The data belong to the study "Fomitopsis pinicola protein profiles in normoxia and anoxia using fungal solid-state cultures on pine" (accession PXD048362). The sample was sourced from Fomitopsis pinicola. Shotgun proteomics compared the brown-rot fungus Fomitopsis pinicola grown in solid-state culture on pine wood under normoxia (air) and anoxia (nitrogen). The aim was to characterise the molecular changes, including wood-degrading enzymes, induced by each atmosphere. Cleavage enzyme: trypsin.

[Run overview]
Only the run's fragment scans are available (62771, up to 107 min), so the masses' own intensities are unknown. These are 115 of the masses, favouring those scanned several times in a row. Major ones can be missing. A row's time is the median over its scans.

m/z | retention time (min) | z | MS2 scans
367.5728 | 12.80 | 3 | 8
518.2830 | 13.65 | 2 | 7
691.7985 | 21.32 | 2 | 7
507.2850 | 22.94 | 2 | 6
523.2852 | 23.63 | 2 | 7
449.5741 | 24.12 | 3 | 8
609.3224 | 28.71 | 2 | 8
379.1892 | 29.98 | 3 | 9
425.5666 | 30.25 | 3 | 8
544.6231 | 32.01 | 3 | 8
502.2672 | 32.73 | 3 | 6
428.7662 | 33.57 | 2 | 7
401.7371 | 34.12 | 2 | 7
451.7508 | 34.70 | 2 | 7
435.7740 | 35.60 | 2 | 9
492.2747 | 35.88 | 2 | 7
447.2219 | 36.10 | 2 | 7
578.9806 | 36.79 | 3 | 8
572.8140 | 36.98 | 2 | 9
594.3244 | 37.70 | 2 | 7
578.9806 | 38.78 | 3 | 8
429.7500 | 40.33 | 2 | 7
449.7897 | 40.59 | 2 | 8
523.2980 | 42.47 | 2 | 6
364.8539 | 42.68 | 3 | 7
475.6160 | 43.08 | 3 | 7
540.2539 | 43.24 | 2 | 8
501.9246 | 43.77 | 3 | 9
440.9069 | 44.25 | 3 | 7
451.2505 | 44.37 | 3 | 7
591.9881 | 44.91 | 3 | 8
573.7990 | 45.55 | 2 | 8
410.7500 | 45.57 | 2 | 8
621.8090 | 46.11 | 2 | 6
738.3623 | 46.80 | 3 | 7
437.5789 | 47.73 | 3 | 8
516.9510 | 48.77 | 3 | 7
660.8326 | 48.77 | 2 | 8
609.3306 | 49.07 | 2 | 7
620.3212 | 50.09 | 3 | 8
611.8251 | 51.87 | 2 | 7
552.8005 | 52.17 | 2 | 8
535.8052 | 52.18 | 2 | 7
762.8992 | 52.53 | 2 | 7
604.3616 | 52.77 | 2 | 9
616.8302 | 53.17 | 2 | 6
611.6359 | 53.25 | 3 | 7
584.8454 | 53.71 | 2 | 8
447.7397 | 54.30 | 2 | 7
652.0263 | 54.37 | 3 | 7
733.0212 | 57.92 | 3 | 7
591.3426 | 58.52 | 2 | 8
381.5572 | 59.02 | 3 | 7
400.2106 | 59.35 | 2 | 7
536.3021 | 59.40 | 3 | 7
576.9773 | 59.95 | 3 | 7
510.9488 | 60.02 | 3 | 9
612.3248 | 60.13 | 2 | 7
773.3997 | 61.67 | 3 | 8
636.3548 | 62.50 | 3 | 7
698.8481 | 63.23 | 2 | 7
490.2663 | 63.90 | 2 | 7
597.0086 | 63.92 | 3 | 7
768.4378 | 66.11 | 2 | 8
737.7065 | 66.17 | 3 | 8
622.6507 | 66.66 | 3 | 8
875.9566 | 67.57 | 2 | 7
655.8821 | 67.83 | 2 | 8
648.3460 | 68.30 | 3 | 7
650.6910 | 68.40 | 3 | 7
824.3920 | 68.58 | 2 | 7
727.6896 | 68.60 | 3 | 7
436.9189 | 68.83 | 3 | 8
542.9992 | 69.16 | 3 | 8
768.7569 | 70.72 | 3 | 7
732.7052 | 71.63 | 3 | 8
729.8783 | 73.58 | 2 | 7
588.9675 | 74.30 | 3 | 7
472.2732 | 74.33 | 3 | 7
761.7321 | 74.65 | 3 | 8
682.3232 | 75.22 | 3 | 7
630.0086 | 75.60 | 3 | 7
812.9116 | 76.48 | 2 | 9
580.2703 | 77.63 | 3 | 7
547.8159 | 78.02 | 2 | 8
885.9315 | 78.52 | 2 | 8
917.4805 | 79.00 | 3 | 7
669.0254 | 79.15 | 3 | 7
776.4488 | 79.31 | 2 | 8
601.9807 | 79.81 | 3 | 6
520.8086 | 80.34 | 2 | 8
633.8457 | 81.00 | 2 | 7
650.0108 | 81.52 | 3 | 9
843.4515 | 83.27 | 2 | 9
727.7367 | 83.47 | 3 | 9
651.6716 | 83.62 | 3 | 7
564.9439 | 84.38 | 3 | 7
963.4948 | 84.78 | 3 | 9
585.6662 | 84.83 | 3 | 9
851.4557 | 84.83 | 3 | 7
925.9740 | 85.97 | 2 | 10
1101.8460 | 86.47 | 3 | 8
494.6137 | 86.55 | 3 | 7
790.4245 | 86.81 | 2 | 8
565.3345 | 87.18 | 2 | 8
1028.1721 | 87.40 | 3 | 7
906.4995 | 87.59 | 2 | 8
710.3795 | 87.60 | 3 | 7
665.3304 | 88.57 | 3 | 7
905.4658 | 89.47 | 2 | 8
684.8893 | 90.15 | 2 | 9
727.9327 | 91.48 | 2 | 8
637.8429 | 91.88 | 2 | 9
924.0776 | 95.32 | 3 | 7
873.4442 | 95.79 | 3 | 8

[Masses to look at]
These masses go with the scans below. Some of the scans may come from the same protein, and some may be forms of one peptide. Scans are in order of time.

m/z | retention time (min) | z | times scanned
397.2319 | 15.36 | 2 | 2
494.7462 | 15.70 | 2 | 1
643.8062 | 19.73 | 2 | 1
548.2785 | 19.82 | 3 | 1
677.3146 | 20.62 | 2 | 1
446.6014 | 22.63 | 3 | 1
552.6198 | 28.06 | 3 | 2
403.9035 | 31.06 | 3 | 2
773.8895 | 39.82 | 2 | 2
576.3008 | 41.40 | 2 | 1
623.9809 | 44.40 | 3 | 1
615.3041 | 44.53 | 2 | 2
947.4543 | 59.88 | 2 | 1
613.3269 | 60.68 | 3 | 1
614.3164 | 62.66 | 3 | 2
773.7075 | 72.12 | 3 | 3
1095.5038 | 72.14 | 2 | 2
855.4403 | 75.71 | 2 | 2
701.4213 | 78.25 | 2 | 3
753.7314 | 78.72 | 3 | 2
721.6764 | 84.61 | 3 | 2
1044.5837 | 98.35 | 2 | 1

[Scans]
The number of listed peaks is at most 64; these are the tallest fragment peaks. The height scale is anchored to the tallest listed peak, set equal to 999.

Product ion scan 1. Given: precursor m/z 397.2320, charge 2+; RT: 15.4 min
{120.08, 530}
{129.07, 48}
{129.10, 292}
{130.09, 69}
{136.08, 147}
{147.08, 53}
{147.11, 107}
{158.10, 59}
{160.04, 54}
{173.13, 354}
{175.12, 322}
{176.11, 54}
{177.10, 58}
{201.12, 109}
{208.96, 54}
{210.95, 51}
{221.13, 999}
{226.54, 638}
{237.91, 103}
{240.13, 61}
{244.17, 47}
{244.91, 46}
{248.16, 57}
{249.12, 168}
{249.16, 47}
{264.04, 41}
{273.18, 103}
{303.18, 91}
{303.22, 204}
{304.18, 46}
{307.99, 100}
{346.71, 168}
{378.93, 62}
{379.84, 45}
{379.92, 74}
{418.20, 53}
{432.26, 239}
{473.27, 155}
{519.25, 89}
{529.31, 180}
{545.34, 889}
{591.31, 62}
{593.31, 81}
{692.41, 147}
Peak assignments: no ion series assigned
Call: unknown

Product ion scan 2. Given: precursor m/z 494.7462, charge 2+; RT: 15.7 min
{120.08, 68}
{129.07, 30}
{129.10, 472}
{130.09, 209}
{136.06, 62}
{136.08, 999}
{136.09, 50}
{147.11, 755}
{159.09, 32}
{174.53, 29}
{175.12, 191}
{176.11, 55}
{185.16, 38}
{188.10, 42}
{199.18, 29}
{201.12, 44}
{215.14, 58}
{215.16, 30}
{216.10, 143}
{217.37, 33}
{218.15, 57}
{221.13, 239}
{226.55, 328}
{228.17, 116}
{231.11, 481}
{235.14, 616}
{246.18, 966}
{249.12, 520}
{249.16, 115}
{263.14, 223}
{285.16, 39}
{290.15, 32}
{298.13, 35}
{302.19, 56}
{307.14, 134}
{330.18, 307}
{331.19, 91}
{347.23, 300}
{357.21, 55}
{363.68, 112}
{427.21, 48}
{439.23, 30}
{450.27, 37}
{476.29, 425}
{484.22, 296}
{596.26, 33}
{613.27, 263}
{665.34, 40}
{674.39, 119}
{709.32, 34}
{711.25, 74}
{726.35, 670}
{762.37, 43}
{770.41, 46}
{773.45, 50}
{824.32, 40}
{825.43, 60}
Peak assignments:
136.08 → immonium Y
175.12 → y1
235.14 → a2
263.14 → b2
290.15 → y2
298.13 → y5-H2O++
307.14 → y5++
363.68 → y6++
427.21 → y3
484.22 → y4
613.27 → y5
709.32 → y6-NH3
726.35 → y6
825.43 → y7
Call: YVLEGHDR 0.99

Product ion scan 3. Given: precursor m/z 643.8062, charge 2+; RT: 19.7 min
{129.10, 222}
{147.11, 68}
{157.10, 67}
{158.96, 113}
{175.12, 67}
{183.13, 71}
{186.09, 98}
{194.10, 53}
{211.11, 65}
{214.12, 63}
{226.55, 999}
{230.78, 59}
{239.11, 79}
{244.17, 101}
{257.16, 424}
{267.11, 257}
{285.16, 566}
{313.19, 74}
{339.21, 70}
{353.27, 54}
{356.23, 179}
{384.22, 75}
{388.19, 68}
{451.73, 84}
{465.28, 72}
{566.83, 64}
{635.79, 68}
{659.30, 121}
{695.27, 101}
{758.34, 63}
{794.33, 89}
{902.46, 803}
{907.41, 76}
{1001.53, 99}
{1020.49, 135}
Peak assignments:
129.10 → y1-H2O
147.11 → y1
239.11 → a2
267.11 → b2
695.27 → y6
794.33 → y7
907.41 → y8
1020.49 → y9
Call: HELIVSC(+57.02)GEDK 0.90
Another precursor seems to contribute: AGGVVPSSTGSAAPK (2+, m/z 643.34): b3 186.09, y2 244.17, b4 285.16, b5 384.22, y10 902.46, y11 1001.53

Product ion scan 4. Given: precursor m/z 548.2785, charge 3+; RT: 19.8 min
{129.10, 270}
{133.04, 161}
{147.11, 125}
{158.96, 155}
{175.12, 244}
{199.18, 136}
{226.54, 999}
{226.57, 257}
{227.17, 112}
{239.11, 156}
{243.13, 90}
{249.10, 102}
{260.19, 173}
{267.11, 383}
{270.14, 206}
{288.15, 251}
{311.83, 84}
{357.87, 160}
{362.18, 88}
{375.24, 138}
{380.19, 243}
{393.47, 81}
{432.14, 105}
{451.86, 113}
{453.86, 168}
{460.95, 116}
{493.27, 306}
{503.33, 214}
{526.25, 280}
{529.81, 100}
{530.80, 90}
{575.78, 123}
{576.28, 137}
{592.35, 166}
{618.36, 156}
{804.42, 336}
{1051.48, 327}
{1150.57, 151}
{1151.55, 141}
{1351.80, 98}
Relative to scan 3, this peptide measures about 356.22 Da heavier. Recurring here: scan 3's b2. Moved by the same mass: scan 3's y1 to 503.33 (y4 here), y6 to 1051.48 (y9 here).
Peak assignments:
133.04 → immonium C(cam)
175.12 → y1
199.18 → internal LI-CO
227.17 → internal LI
239.11 → a2
243.13 → internal EL
249.10 → b2-H2O
267.11 → b2
362.18 → b3-H2O
375.24 → y3
380.19 → b3
493.27 → b4
503.33 → y4
526.25 → y9++
575.78 → y10++
576.28 → y10++ iso1
592.35 → b5
618.36 → y5
804.42 → y7
1051.48 → y9
1150.57 → y10
Call: HELIVSC(+57.02)GEDKTVR 0.99

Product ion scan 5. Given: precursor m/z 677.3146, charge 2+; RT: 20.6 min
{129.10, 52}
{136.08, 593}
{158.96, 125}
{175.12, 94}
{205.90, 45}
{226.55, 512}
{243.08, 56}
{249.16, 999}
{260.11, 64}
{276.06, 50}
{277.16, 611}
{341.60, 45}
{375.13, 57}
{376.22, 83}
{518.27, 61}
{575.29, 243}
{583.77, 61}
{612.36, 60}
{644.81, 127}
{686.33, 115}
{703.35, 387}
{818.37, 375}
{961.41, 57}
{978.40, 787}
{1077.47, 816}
Peak assignments:
136.08 → immonium Y
175.12 → y1
249.16 → a2
260.11 → internal VC(+57.02)
276.06 → internal C(+57.02)D
277.16 → b2
375.13 → internal VC(+57.02)D
376.22 → b3
518.27 → y5
575.29 → y6
686.33 → y7-NH3
703.35 → y7
818.37 → y8
978.40 → y9
1077.47 → y10
Call: YIVC(+57.02)DQGGSQAR 0.99

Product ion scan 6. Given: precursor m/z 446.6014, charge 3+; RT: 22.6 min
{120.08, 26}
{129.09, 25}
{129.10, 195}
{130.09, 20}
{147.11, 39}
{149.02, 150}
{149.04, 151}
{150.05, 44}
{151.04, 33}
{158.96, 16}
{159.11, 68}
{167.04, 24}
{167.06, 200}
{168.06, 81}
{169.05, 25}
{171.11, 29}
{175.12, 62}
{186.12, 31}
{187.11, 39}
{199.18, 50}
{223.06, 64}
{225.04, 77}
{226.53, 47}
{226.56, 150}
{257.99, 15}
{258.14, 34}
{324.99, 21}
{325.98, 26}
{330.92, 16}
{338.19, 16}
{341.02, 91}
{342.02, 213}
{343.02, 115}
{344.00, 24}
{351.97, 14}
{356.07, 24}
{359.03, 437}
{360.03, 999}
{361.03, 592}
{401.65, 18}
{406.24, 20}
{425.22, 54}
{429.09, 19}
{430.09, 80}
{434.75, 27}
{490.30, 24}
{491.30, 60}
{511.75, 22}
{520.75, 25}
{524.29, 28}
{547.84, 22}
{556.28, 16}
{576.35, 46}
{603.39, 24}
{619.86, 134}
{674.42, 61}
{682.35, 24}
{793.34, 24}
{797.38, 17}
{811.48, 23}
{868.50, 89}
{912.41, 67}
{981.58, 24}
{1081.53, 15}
Peak assignments:
129.10 → y1-H2O
130.09 → y1-NH3
147.11 → y1
159.11 → a2
187.11 → b2
406.24 → y8++
434.75 → y9++
490.30 → y5
491.30 → y10++
547.84 → y11++
576.35 → y12++
603.39 → y6
619.86 → y13++
674.42 → y7
811.48 → y8
868.50 → y9
981.58 → y10
Call: VSGLIGHAISAGKK 0.90
Another precursor seems to contribute: ILAKDDGTVSYR (3+, m/z 446.57): y1 175.12, y2 338.19, y3 425.22, y4 524.29, y6 682.35, y7 797.38, y8 912.41

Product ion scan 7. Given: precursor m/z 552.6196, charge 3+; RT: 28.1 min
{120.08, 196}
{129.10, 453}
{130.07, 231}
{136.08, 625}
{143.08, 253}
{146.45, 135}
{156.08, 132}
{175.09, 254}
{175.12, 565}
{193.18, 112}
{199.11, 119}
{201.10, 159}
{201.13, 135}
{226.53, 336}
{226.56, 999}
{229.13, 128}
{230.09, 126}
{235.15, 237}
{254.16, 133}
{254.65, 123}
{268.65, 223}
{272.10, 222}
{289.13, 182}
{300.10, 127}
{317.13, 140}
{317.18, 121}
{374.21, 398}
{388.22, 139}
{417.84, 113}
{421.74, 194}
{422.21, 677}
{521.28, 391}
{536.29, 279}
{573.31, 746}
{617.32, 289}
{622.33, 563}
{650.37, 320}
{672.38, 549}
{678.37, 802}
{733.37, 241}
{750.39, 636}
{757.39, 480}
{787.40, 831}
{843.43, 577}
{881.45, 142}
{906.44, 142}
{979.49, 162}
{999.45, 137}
Peak assignments:
120.08 → immonium F
143.08 → b2
175.12 → y1
229.13 → y2-NH3
374.21 → y4
388.22 → b8++
521.28 → y5
622.33 → y6
650.37 → a7
678.37 → b7
733.37 → y7-NH3
750.39 → y7
757.39 → y14++
881.45 → y8
Call: AAPRPGQPMQTFGAAR 0.99

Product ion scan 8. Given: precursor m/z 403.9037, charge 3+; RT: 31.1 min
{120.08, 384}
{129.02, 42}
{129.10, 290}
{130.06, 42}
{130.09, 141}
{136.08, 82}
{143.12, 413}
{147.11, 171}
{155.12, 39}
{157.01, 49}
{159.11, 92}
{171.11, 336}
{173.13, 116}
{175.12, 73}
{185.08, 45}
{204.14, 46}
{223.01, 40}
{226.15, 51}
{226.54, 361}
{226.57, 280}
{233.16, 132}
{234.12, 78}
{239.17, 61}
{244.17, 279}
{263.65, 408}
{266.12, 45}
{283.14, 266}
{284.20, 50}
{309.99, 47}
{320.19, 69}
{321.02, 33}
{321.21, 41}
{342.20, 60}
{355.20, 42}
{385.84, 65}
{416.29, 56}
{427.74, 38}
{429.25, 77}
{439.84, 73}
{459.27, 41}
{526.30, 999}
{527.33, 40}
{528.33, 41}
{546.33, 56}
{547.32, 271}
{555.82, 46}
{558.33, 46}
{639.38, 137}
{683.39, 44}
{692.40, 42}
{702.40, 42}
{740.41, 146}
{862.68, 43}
Compared with scan 6, the neutral mass is about 128.09 Da lighter. Shared peaks include scan 6's y1. Moved by the same mass, divided by the ion's charge: scan 6's y7 to 546.33 (y6 here), y8 to 683.39 (y7 here), y8++ to 342.20 (y7++ here), y9 to 740.41 (y8 here), y13++ to 555.82 (y12++ here).
Peak assignments:
129.10 → y1-H2O
130.09 → y1-NH3
147.11 → y1
159.11 → a2
204.14 → y2
342.20 → y7++
459.27 → b10-H2O++
527.33 → b6
546.33 → y6
555.82 → y12++
683.39 → y7
740.41 → y8
Call: VSGLIGHAISAGK 0.90

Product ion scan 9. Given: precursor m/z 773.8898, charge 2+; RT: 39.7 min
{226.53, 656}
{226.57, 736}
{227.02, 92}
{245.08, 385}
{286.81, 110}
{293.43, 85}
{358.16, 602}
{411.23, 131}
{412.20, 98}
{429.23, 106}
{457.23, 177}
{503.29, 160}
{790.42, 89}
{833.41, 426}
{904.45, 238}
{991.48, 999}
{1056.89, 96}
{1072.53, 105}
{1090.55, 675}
Peak assignments:
245.08 → b2
358.16 → b3
429.23 → a4
457.23 → b4
503.29 → y4
833.41 → y7
904.45 → y8
991.48 → y9
1072.53 → y10-H2O
1090.55 → y10
Call: EDLVVSASQDQTVR 0.99

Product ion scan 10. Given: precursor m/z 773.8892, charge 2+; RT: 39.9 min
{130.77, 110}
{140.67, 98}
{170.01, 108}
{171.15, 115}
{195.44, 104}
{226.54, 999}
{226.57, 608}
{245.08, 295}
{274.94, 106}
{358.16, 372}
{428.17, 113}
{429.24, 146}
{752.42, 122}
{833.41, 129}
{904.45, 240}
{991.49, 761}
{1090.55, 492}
Same precursor as scan 9 and at about the same time. The peaks in common include scan 9's b2, b3, y7, y8, y9 and y10.
Peak assignments:
245.08 → b2
358.16 → b3
833.41 → y7
904.45 → y8
991.49 → y9
1090.55 → y10
Call: EDLVVSASQDQTVR 0.90

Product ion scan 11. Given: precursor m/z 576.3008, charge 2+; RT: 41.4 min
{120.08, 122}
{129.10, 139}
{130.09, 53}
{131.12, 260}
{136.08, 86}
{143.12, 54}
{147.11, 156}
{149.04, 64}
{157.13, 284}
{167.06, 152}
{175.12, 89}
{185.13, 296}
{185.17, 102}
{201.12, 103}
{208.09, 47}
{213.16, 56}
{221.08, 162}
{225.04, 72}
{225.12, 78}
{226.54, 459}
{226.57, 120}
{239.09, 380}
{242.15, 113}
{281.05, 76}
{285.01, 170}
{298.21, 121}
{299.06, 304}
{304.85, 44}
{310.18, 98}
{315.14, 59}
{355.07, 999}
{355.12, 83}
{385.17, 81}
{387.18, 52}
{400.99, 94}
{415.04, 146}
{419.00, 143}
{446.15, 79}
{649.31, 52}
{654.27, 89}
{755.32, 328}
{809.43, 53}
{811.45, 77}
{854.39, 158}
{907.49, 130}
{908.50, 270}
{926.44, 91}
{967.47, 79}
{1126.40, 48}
Peak assignments:
129.10 → y1-H2O
130.09 → y1-NH3
136.08 → immonium Y
147.11 → y1
157.13 → a2
185.13 → b2
298.21 → b3
310.18 → y2
654.27 → y6
755.32 → y7
854.39 → y8
967.47 → y9
Call: ALLVTGGDDYK 0.99

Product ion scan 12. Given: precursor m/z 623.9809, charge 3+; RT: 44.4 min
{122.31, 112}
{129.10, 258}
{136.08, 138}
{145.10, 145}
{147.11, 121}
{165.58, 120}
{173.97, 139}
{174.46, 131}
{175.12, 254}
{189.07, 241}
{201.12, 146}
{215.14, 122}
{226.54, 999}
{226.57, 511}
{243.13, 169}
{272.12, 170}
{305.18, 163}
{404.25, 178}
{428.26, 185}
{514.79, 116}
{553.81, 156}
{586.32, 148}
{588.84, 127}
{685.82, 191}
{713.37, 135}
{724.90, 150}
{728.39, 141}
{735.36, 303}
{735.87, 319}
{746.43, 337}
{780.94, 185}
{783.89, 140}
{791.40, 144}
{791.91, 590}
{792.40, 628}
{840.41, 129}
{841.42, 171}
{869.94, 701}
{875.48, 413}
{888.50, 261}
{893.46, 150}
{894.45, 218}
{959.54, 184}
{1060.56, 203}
Peak assignments:
175.12 → y1
189.07 → b2
428.26 → y4
685.82 → y11++
735.36 → y12++
791.91 → y13++
841.42 → y14++
869.94 → y15++
Call: MGVLVDRFEEHEGPVR 0.90

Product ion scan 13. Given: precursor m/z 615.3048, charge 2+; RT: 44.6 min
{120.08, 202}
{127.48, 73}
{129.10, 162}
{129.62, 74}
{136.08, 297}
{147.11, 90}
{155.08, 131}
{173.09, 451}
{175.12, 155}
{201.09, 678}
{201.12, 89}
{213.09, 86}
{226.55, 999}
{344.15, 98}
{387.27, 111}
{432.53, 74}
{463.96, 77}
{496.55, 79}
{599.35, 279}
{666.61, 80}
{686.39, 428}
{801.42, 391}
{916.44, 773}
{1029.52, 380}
Peak assignments:
173.09 → a2
175.12 → y1
201.09 → b2
213.09 → internal PD
344.15 → internal IDD
387.27 → y3
599.35 → y5
686.39 → y6
801.42 → y7
916.44 → y8
1029.52 → y9
Call: AEIDDSPDVLR 0.99

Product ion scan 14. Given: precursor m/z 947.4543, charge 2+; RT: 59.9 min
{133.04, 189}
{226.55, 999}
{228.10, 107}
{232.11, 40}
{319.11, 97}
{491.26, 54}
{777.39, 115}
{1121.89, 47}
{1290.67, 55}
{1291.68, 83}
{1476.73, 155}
Peak assignments:
133.04 → immonium C(cam)
319.11 → b3
491.26 → y4
777.39 → y7
1290.67 → y12
1291.68 → y12 iso1
1476.73 → y14
Call: SAC(+57.02)VGETEIGIGQTSAWK 0.90

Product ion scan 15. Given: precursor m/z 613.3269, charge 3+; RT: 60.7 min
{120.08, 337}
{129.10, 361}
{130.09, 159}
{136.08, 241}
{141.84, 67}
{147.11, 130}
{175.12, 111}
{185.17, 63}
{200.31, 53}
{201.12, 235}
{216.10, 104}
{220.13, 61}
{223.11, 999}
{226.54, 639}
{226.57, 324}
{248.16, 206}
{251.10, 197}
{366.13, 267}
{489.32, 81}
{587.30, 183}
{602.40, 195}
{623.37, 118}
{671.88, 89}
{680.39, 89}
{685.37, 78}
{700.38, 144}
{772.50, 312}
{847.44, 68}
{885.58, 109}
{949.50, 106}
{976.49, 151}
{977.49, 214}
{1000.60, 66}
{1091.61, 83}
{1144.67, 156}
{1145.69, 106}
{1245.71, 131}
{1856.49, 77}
Peak assignments:
129.10 → y1-H2O
130.09 → y1-NH3
136.08 → immonium Y
147.11 → y1
201.12 → internal LS
216.10 → internal NT
223.11 → a2
251.10 → b2
366.13 → b3
489.32 → y4
602.40 → y5
623.37 → y12++
671.88 → y13-NH3++
680.39 → y13++
772.50 → y7
885.58 → y8
1000.60 → y9
1144.67 → y11
1245.71 → y12
Call: SYDINTGSDIGLLSVRK 0.99

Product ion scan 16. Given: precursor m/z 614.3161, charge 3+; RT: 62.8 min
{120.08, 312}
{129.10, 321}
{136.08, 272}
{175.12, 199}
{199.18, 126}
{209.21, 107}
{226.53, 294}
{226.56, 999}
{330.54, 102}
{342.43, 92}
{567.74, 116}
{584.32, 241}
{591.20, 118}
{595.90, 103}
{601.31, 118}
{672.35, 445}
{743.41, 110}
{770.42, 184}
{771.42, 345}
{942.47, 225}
Peak assignments:
120.08 → immonium F
136.08 → immonium Y
175.12 → y1
584.32 → y4
601.31 → b5
672.35 → b6
770.42 → y6
771.42 → b7
942.47 → y8
Call: ERPAFAVQGDSVFYVR 0.90

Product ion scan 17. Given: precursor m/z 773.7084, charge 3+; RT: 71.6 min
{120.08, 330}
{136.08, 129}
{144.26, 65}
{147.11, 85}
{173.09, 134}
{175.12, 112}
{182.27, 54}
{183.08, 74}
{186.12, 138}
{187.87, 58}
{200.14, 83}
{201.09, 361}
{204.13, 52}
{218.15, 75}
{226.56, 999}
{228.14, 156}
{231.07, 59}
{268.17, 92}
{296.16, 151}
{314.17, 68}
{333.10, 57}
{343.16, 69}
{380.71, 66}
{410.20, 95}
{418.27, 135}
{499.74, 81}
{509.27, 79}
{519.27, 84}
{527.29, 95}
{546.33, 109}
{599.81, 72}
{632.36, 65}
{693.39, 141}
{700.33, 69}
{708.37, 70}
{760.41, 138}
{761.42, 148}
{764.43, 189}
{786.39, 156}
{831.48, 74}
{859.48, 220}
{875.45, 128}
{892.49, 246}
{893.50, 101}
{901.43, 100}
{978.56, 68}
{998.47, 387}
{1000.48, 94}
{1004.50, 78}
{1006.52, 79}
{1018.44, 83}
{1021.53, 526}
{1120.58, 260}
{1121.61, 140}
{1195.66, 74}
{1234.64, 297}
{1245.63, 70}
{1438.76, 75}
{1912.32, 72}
Peak assignments:
120.08 → immonium F
136.08 → immonium Y
175.12 → y1
380.71 → b6++
499.74 → y8++
519.27 → b4
632.36 → b5
760.41 → b6
786.39 → y6
831.48 → a7
859.48 → b7
998.47 → y8
1120.58 → b9
1234.64 → b10
Call: RSQFLQVFNNSPDETAFYR 0.99
Another precursor seems to contribute: EAINVEQAFQTVAK (2+, m/z 774.41): y1 147.11, b2 201.09, y2 218.15, b3 314.17, y4 418.27, b5 527.29, y5 546.33, y6 693.39, y7 764.43, y8 892.49, y9 1021.53

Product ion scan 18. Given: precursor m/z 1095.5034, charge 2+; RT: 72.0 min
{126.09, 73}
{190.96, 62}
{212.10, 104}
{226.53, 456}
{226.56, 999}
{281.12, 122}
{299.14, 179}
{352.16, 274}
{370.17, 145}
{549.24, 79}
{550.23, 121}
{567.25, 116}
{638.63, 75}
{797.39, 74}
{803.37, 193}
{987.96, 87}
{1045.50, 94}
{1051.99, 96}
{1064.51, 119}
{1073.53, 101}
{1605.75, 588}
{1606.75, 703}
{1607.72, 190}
Peak assignments:
212.10 → internal PGG
567.25 → b6-H2O
797.39 → y7
803.37 → y15++
987.96 → y19++
1045.50 → y9
1605.75 → y15
1606.75 → y15 iso1
Call: NTPNSAPGGSFDTFDTFSTVK 0.60; or something else 0.40

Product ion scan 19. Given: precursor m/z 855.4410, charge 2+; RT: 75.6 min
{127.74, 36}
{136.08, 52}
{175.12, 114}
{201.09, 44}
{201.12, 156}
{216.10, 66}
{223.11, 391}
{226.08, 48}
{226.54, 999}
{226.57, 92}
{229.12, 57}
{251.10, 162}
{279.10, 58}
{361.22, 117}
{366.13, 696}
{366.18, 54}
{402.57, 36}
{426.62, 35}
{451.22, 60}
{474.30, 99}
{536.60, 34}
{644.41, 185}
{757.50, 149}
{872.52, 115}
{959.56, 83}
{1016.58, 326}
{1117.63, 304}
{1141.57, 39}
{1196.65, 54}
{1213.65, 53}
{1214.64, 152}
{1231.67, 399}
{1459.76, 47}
Compared with scan 15, the neutral mass is about 128.09 Da lighter. Recurring here: that scan's b2 and b3. Moved by the same mass: that scan's y4 to 361.22 (y3 here), y5 to 474.30 (y4 here), y7 to 644.41 (y6 here), y8 to 757.50 (y7 here), y9 to 872.52 (y8 here).
Peak assignments:
136.08 → immonium Y
175.12 → y1
201.12 → internal LS
216.10 → internal NT
223.11 → a2
251.10 → b2
279.10 → internal YD
361.22 → y3
366.13 → b3
474.30 → y4
644.41 → y6
757.50 → y7
872.52 → y8
959.56 → y9
1016.58 → y10
1117.63 → y11
1213.65 → y12-H2O
1214.64 → y12-NH3
1231.67 → y12
1459.76 → y14
Call: SYDINTGSDIGLLSVR 0.99

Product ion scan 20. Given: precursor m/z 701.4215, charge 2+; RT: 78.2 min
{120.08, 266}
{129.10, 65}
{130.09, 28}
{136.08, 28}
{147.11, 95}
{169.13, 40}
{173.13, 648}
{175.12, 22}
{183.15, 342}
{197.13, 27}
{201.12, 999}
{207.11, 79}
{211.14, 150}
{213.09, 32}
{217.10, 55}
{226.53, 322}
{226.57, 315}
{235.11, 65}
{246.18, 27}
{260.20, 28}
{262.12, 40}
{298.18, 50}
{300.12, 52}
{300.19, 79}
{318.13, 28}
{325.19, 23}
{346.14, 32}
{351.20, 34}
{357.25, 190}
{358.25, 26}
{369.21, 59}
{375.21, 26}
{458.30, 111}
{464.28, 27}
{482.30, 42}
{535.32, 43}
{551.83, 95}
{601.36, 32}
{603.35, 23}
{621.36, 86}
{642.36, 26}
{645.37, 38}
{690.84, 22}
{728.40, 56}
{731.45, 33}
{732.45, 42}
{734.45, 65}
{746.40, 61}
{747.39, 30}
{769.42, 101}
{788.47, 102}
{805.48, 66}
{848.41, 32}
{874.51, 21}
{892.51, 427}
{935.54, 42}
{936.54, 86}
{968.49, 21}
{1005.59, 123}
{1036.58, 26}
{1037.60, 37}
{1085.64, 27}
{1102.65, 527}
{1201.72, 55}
Peak assignments:
129.10 → y1-H2O
130.09 → y1-NH3
136.08 → immonium Y
147.11 → y1
169.13 → internal VP-CO
173.13 → a2
183.15 → internal PI-CO
197.13 → internal VP
201.12 → b2
211.14 → internal PI
260.20 → y2
298.18 → internal PIS
300.19 → b3
357.25 → y3
369.21 → internal PISA
458.30 → y4
482.30 → internal PISAL
551.83 → y10++
601.36 → y11++
603.35 → y5-H2O
621.36 → y5
734.45 → y6
805.48 → y7
874.51 → y8-H2O
892.51 → y8
1005.59 → y9
1102.65 → y10
1201.72 → y11
Call: TVVPISALYTPLK 0.99
Another precursor seems to contribute: FSETFGPVAFAVK (2+, m/z 700.37): b2 235.11, y2 246.18, y5 535.32, y8 788.47, y9 935.54, y10 1036.58

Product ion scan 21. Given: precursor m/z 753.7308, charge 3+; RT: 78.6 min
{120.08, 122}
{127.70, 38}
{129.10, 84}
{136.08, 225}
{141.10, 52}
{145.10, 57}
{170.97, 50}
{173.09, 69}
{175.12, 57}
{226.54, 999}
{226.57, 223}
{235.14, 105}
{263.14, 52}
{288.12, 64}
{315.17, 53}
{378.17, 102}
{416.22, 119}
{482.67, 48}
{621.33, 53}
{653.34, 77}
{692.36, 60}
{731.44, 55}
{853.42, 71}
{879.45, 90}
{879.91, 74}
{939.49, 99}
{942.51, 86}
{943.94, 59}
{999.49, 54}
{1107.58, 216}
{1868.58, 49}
Peak assignments:
120.08 → immonium F
136.08 → immonium Y
145.10 → a2
173.09 → b2
175.12 → y1
315.17 → b4
416.22 → y4
853.42 → b8
939.49 → y9
1107.58 → y11
Call: TAAAVYFEVVTPAGQPLQPGSR 0.90

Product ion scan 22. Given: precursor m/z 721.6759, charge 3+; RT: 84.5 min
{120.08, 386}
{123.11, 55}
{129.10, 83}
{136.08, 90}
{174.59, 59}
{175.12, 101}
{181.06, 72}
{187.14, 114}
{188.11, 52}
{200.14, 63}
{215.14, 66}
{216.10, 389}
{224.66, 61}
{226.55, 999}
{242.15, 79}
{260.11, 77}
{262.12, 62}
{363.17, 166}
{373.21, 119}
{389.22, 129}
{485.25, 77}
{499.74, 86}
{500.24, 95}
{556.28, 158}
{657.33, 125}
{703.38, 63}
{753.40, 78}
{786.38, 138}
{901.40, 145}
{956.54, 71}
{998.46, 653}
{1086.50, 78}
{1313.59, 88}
Compared with scan 17, the neutral mass is about 156.10 Da lighter. Shared peaks include scan 17's y1, y6, y8 and y8++. Shifted by that mass: that scan's b4 to 363.17 (b3 here), b7 to 703.38 (b6 here).
Peak assignments:
120.08 → immonium F
136.08 → immonium Y
175.12 → y1
188.11 → a2
216.10 → b2
242.15 → internal LQ
363.17 → b3
389.22 → internal QFL
485.25 → y3
499.74 → y8++
500.24 → y8++ iso1
556.28 → y4
657.33 → y5
703.38 → b6
786.38 → y6
901.40 → y7
998.46 → y8
1313.59 → y11
Call: SQFLQVFNNSPDETAFYR 0.99

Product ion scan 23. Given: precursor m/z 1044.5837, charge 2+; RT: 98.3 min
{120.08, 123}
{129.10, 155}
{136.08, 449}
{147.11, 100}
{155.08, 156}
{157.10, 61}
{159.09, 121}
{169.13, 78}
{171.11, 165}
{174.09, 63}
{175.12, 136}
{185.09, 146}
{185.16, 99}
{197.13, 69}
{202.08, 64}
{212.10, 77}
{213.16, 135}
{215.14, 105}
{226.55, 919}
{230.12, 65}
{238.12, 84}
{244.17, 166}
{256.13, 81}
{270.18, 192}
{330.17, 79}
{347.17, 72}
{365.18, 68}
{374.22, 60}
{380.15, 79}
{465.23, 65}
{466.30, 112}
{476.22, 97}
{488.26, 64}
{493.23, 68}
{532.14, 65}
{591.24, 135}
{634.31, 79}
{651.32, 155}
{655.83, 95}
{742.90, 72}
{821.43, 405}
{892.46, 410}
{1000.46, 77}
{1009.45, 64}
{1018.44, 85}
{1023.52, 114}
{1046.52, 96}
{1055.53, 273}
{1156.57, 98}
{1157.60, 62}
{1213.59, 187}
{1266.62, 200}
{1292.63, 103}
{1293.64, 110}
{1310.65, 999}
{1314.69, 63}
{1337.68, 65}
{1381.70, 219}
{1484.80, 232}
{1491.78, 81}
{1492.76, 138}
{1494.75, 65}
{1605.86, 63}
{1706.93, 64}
Peak assignments:
120.08 → immonium F
129.10 → y1-H2O
147.11 → y1
171.11 → b2
244.17 → y2
270.18 → b3
466.30 → b5-H2O
1491.78 → y14
Call: AVVLTISSDNGLFELTALPK 0.90

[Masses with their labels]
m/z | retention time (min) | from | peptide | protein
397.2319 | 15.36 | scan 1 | unlabelled | -
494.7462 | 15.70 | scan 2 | YVLEGHDR | Coatomer subunit alpha (S8DVA8)
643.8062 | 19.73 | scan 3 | HELIVSC(+57.02)GEDK | Coatomer subunit alpha (S8DVA8)
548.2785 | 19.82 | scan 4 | HELIVSC(+57.02)GEDKTVR | Coatomer subunit alpha (S8DVA8)
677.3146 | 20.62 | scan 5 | YIVC(+57.02)DQGGSQAR | Protein transport protein SEC23 (S8DYH1)
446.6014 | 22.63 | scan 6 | VSGLIGHAISAGKK | Protein transport protein SEC23 (S8DYH1)
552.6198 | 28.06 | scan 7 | AAPRPGQPMQTFGAAR | Protein transport protein SEC23 (S8DYH1)
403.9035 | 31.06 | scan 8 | VSGLIGHAISAGK | Protein transport protein SEC23 (S8DYH1)
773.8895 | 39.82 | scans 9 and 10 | EDLVVSASQDQTVR | Coatomer subunit alpha (S8DVA8)
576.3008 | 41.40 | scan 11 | ALLVTGGDDYK | Coatomer subunit alpha (S8DVA8)
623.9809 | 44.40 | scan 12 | MGVLVDRFEEHEGPVR | Coatomer subunit alpha (S8DVA8)
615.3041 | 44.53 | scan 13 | AEIDDSPDVLR | Protein transport protein SEC23 (S8DYH1)
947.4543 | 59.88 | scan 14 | SAC(+57.02)VGETEIGIGQTSAWK | Protein transport protein SEC23 (S8DYH1)
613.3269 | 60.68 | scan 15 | SYDINTGSDIGLLSVRK | Coatomer subunit alpha (S8DVA8)
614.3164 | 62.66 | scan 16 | ERPAFAVQGDSVFYVR | Coatomer subunit alpha (S8DVA8)
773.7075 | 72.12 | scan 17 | RSQFLQVFNNSPDETAFYR | Protein transport protein SEC23 (S8DYH1)
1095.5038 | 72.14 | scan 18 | NTPNSAPGGSFDTFDTFSTVK (uncertain) | Coatomer subunit alpha (S8DVA8), if the peptide is right
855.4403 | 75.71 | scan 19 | SYDINTGSDIGLLSVR | Coatomer subunit alpha (S8DVA8)
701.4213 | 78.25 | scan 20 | TVVPISALYTPLK | Protein transport protein SEC23 (S8DYH1)
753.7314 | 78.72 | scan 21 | TAAAVYFEVVTPAGQPLQPGSR | Protein transport protein SEC23 (S8DYH1)
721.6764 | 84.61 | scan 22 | SQFLQVFNNSPDETAFYR | Protein transport protein SEC23 (S8DYH1)
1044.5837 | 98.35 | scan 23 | AVVLTISSDNGLFELTALPK | Coatomer subunit alpha (S8DVA8)

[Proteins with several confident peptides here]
- Scans 2, 3, 4, 9, 10, 11, 12, 15, 16, 19 and 23: 10 peptides of Coatomer subunit alpha (FOMPIDRAFT_102011, S8DVA8, Fomitopsis schrenkii). These scans cover residues 43-58, 67-77, 152-165, 196-203, 258-271, 319-334, 340-356 and 375-394 of its 1212 residues. Scan 18 may belong here too.
- Scans 5, 6, 7, 8, 13, 14, 17, 20, 21 and 22: 10 peptides of Protein transport protein SEC23 (FOMPIDRAFT_1167779, S8DYH1, Fomitopsis schrenkii). These scans cover residues 30-42, 208-223, 411-442, 450-471, 527-537, 579-597 and 698-709 of its 763 residues.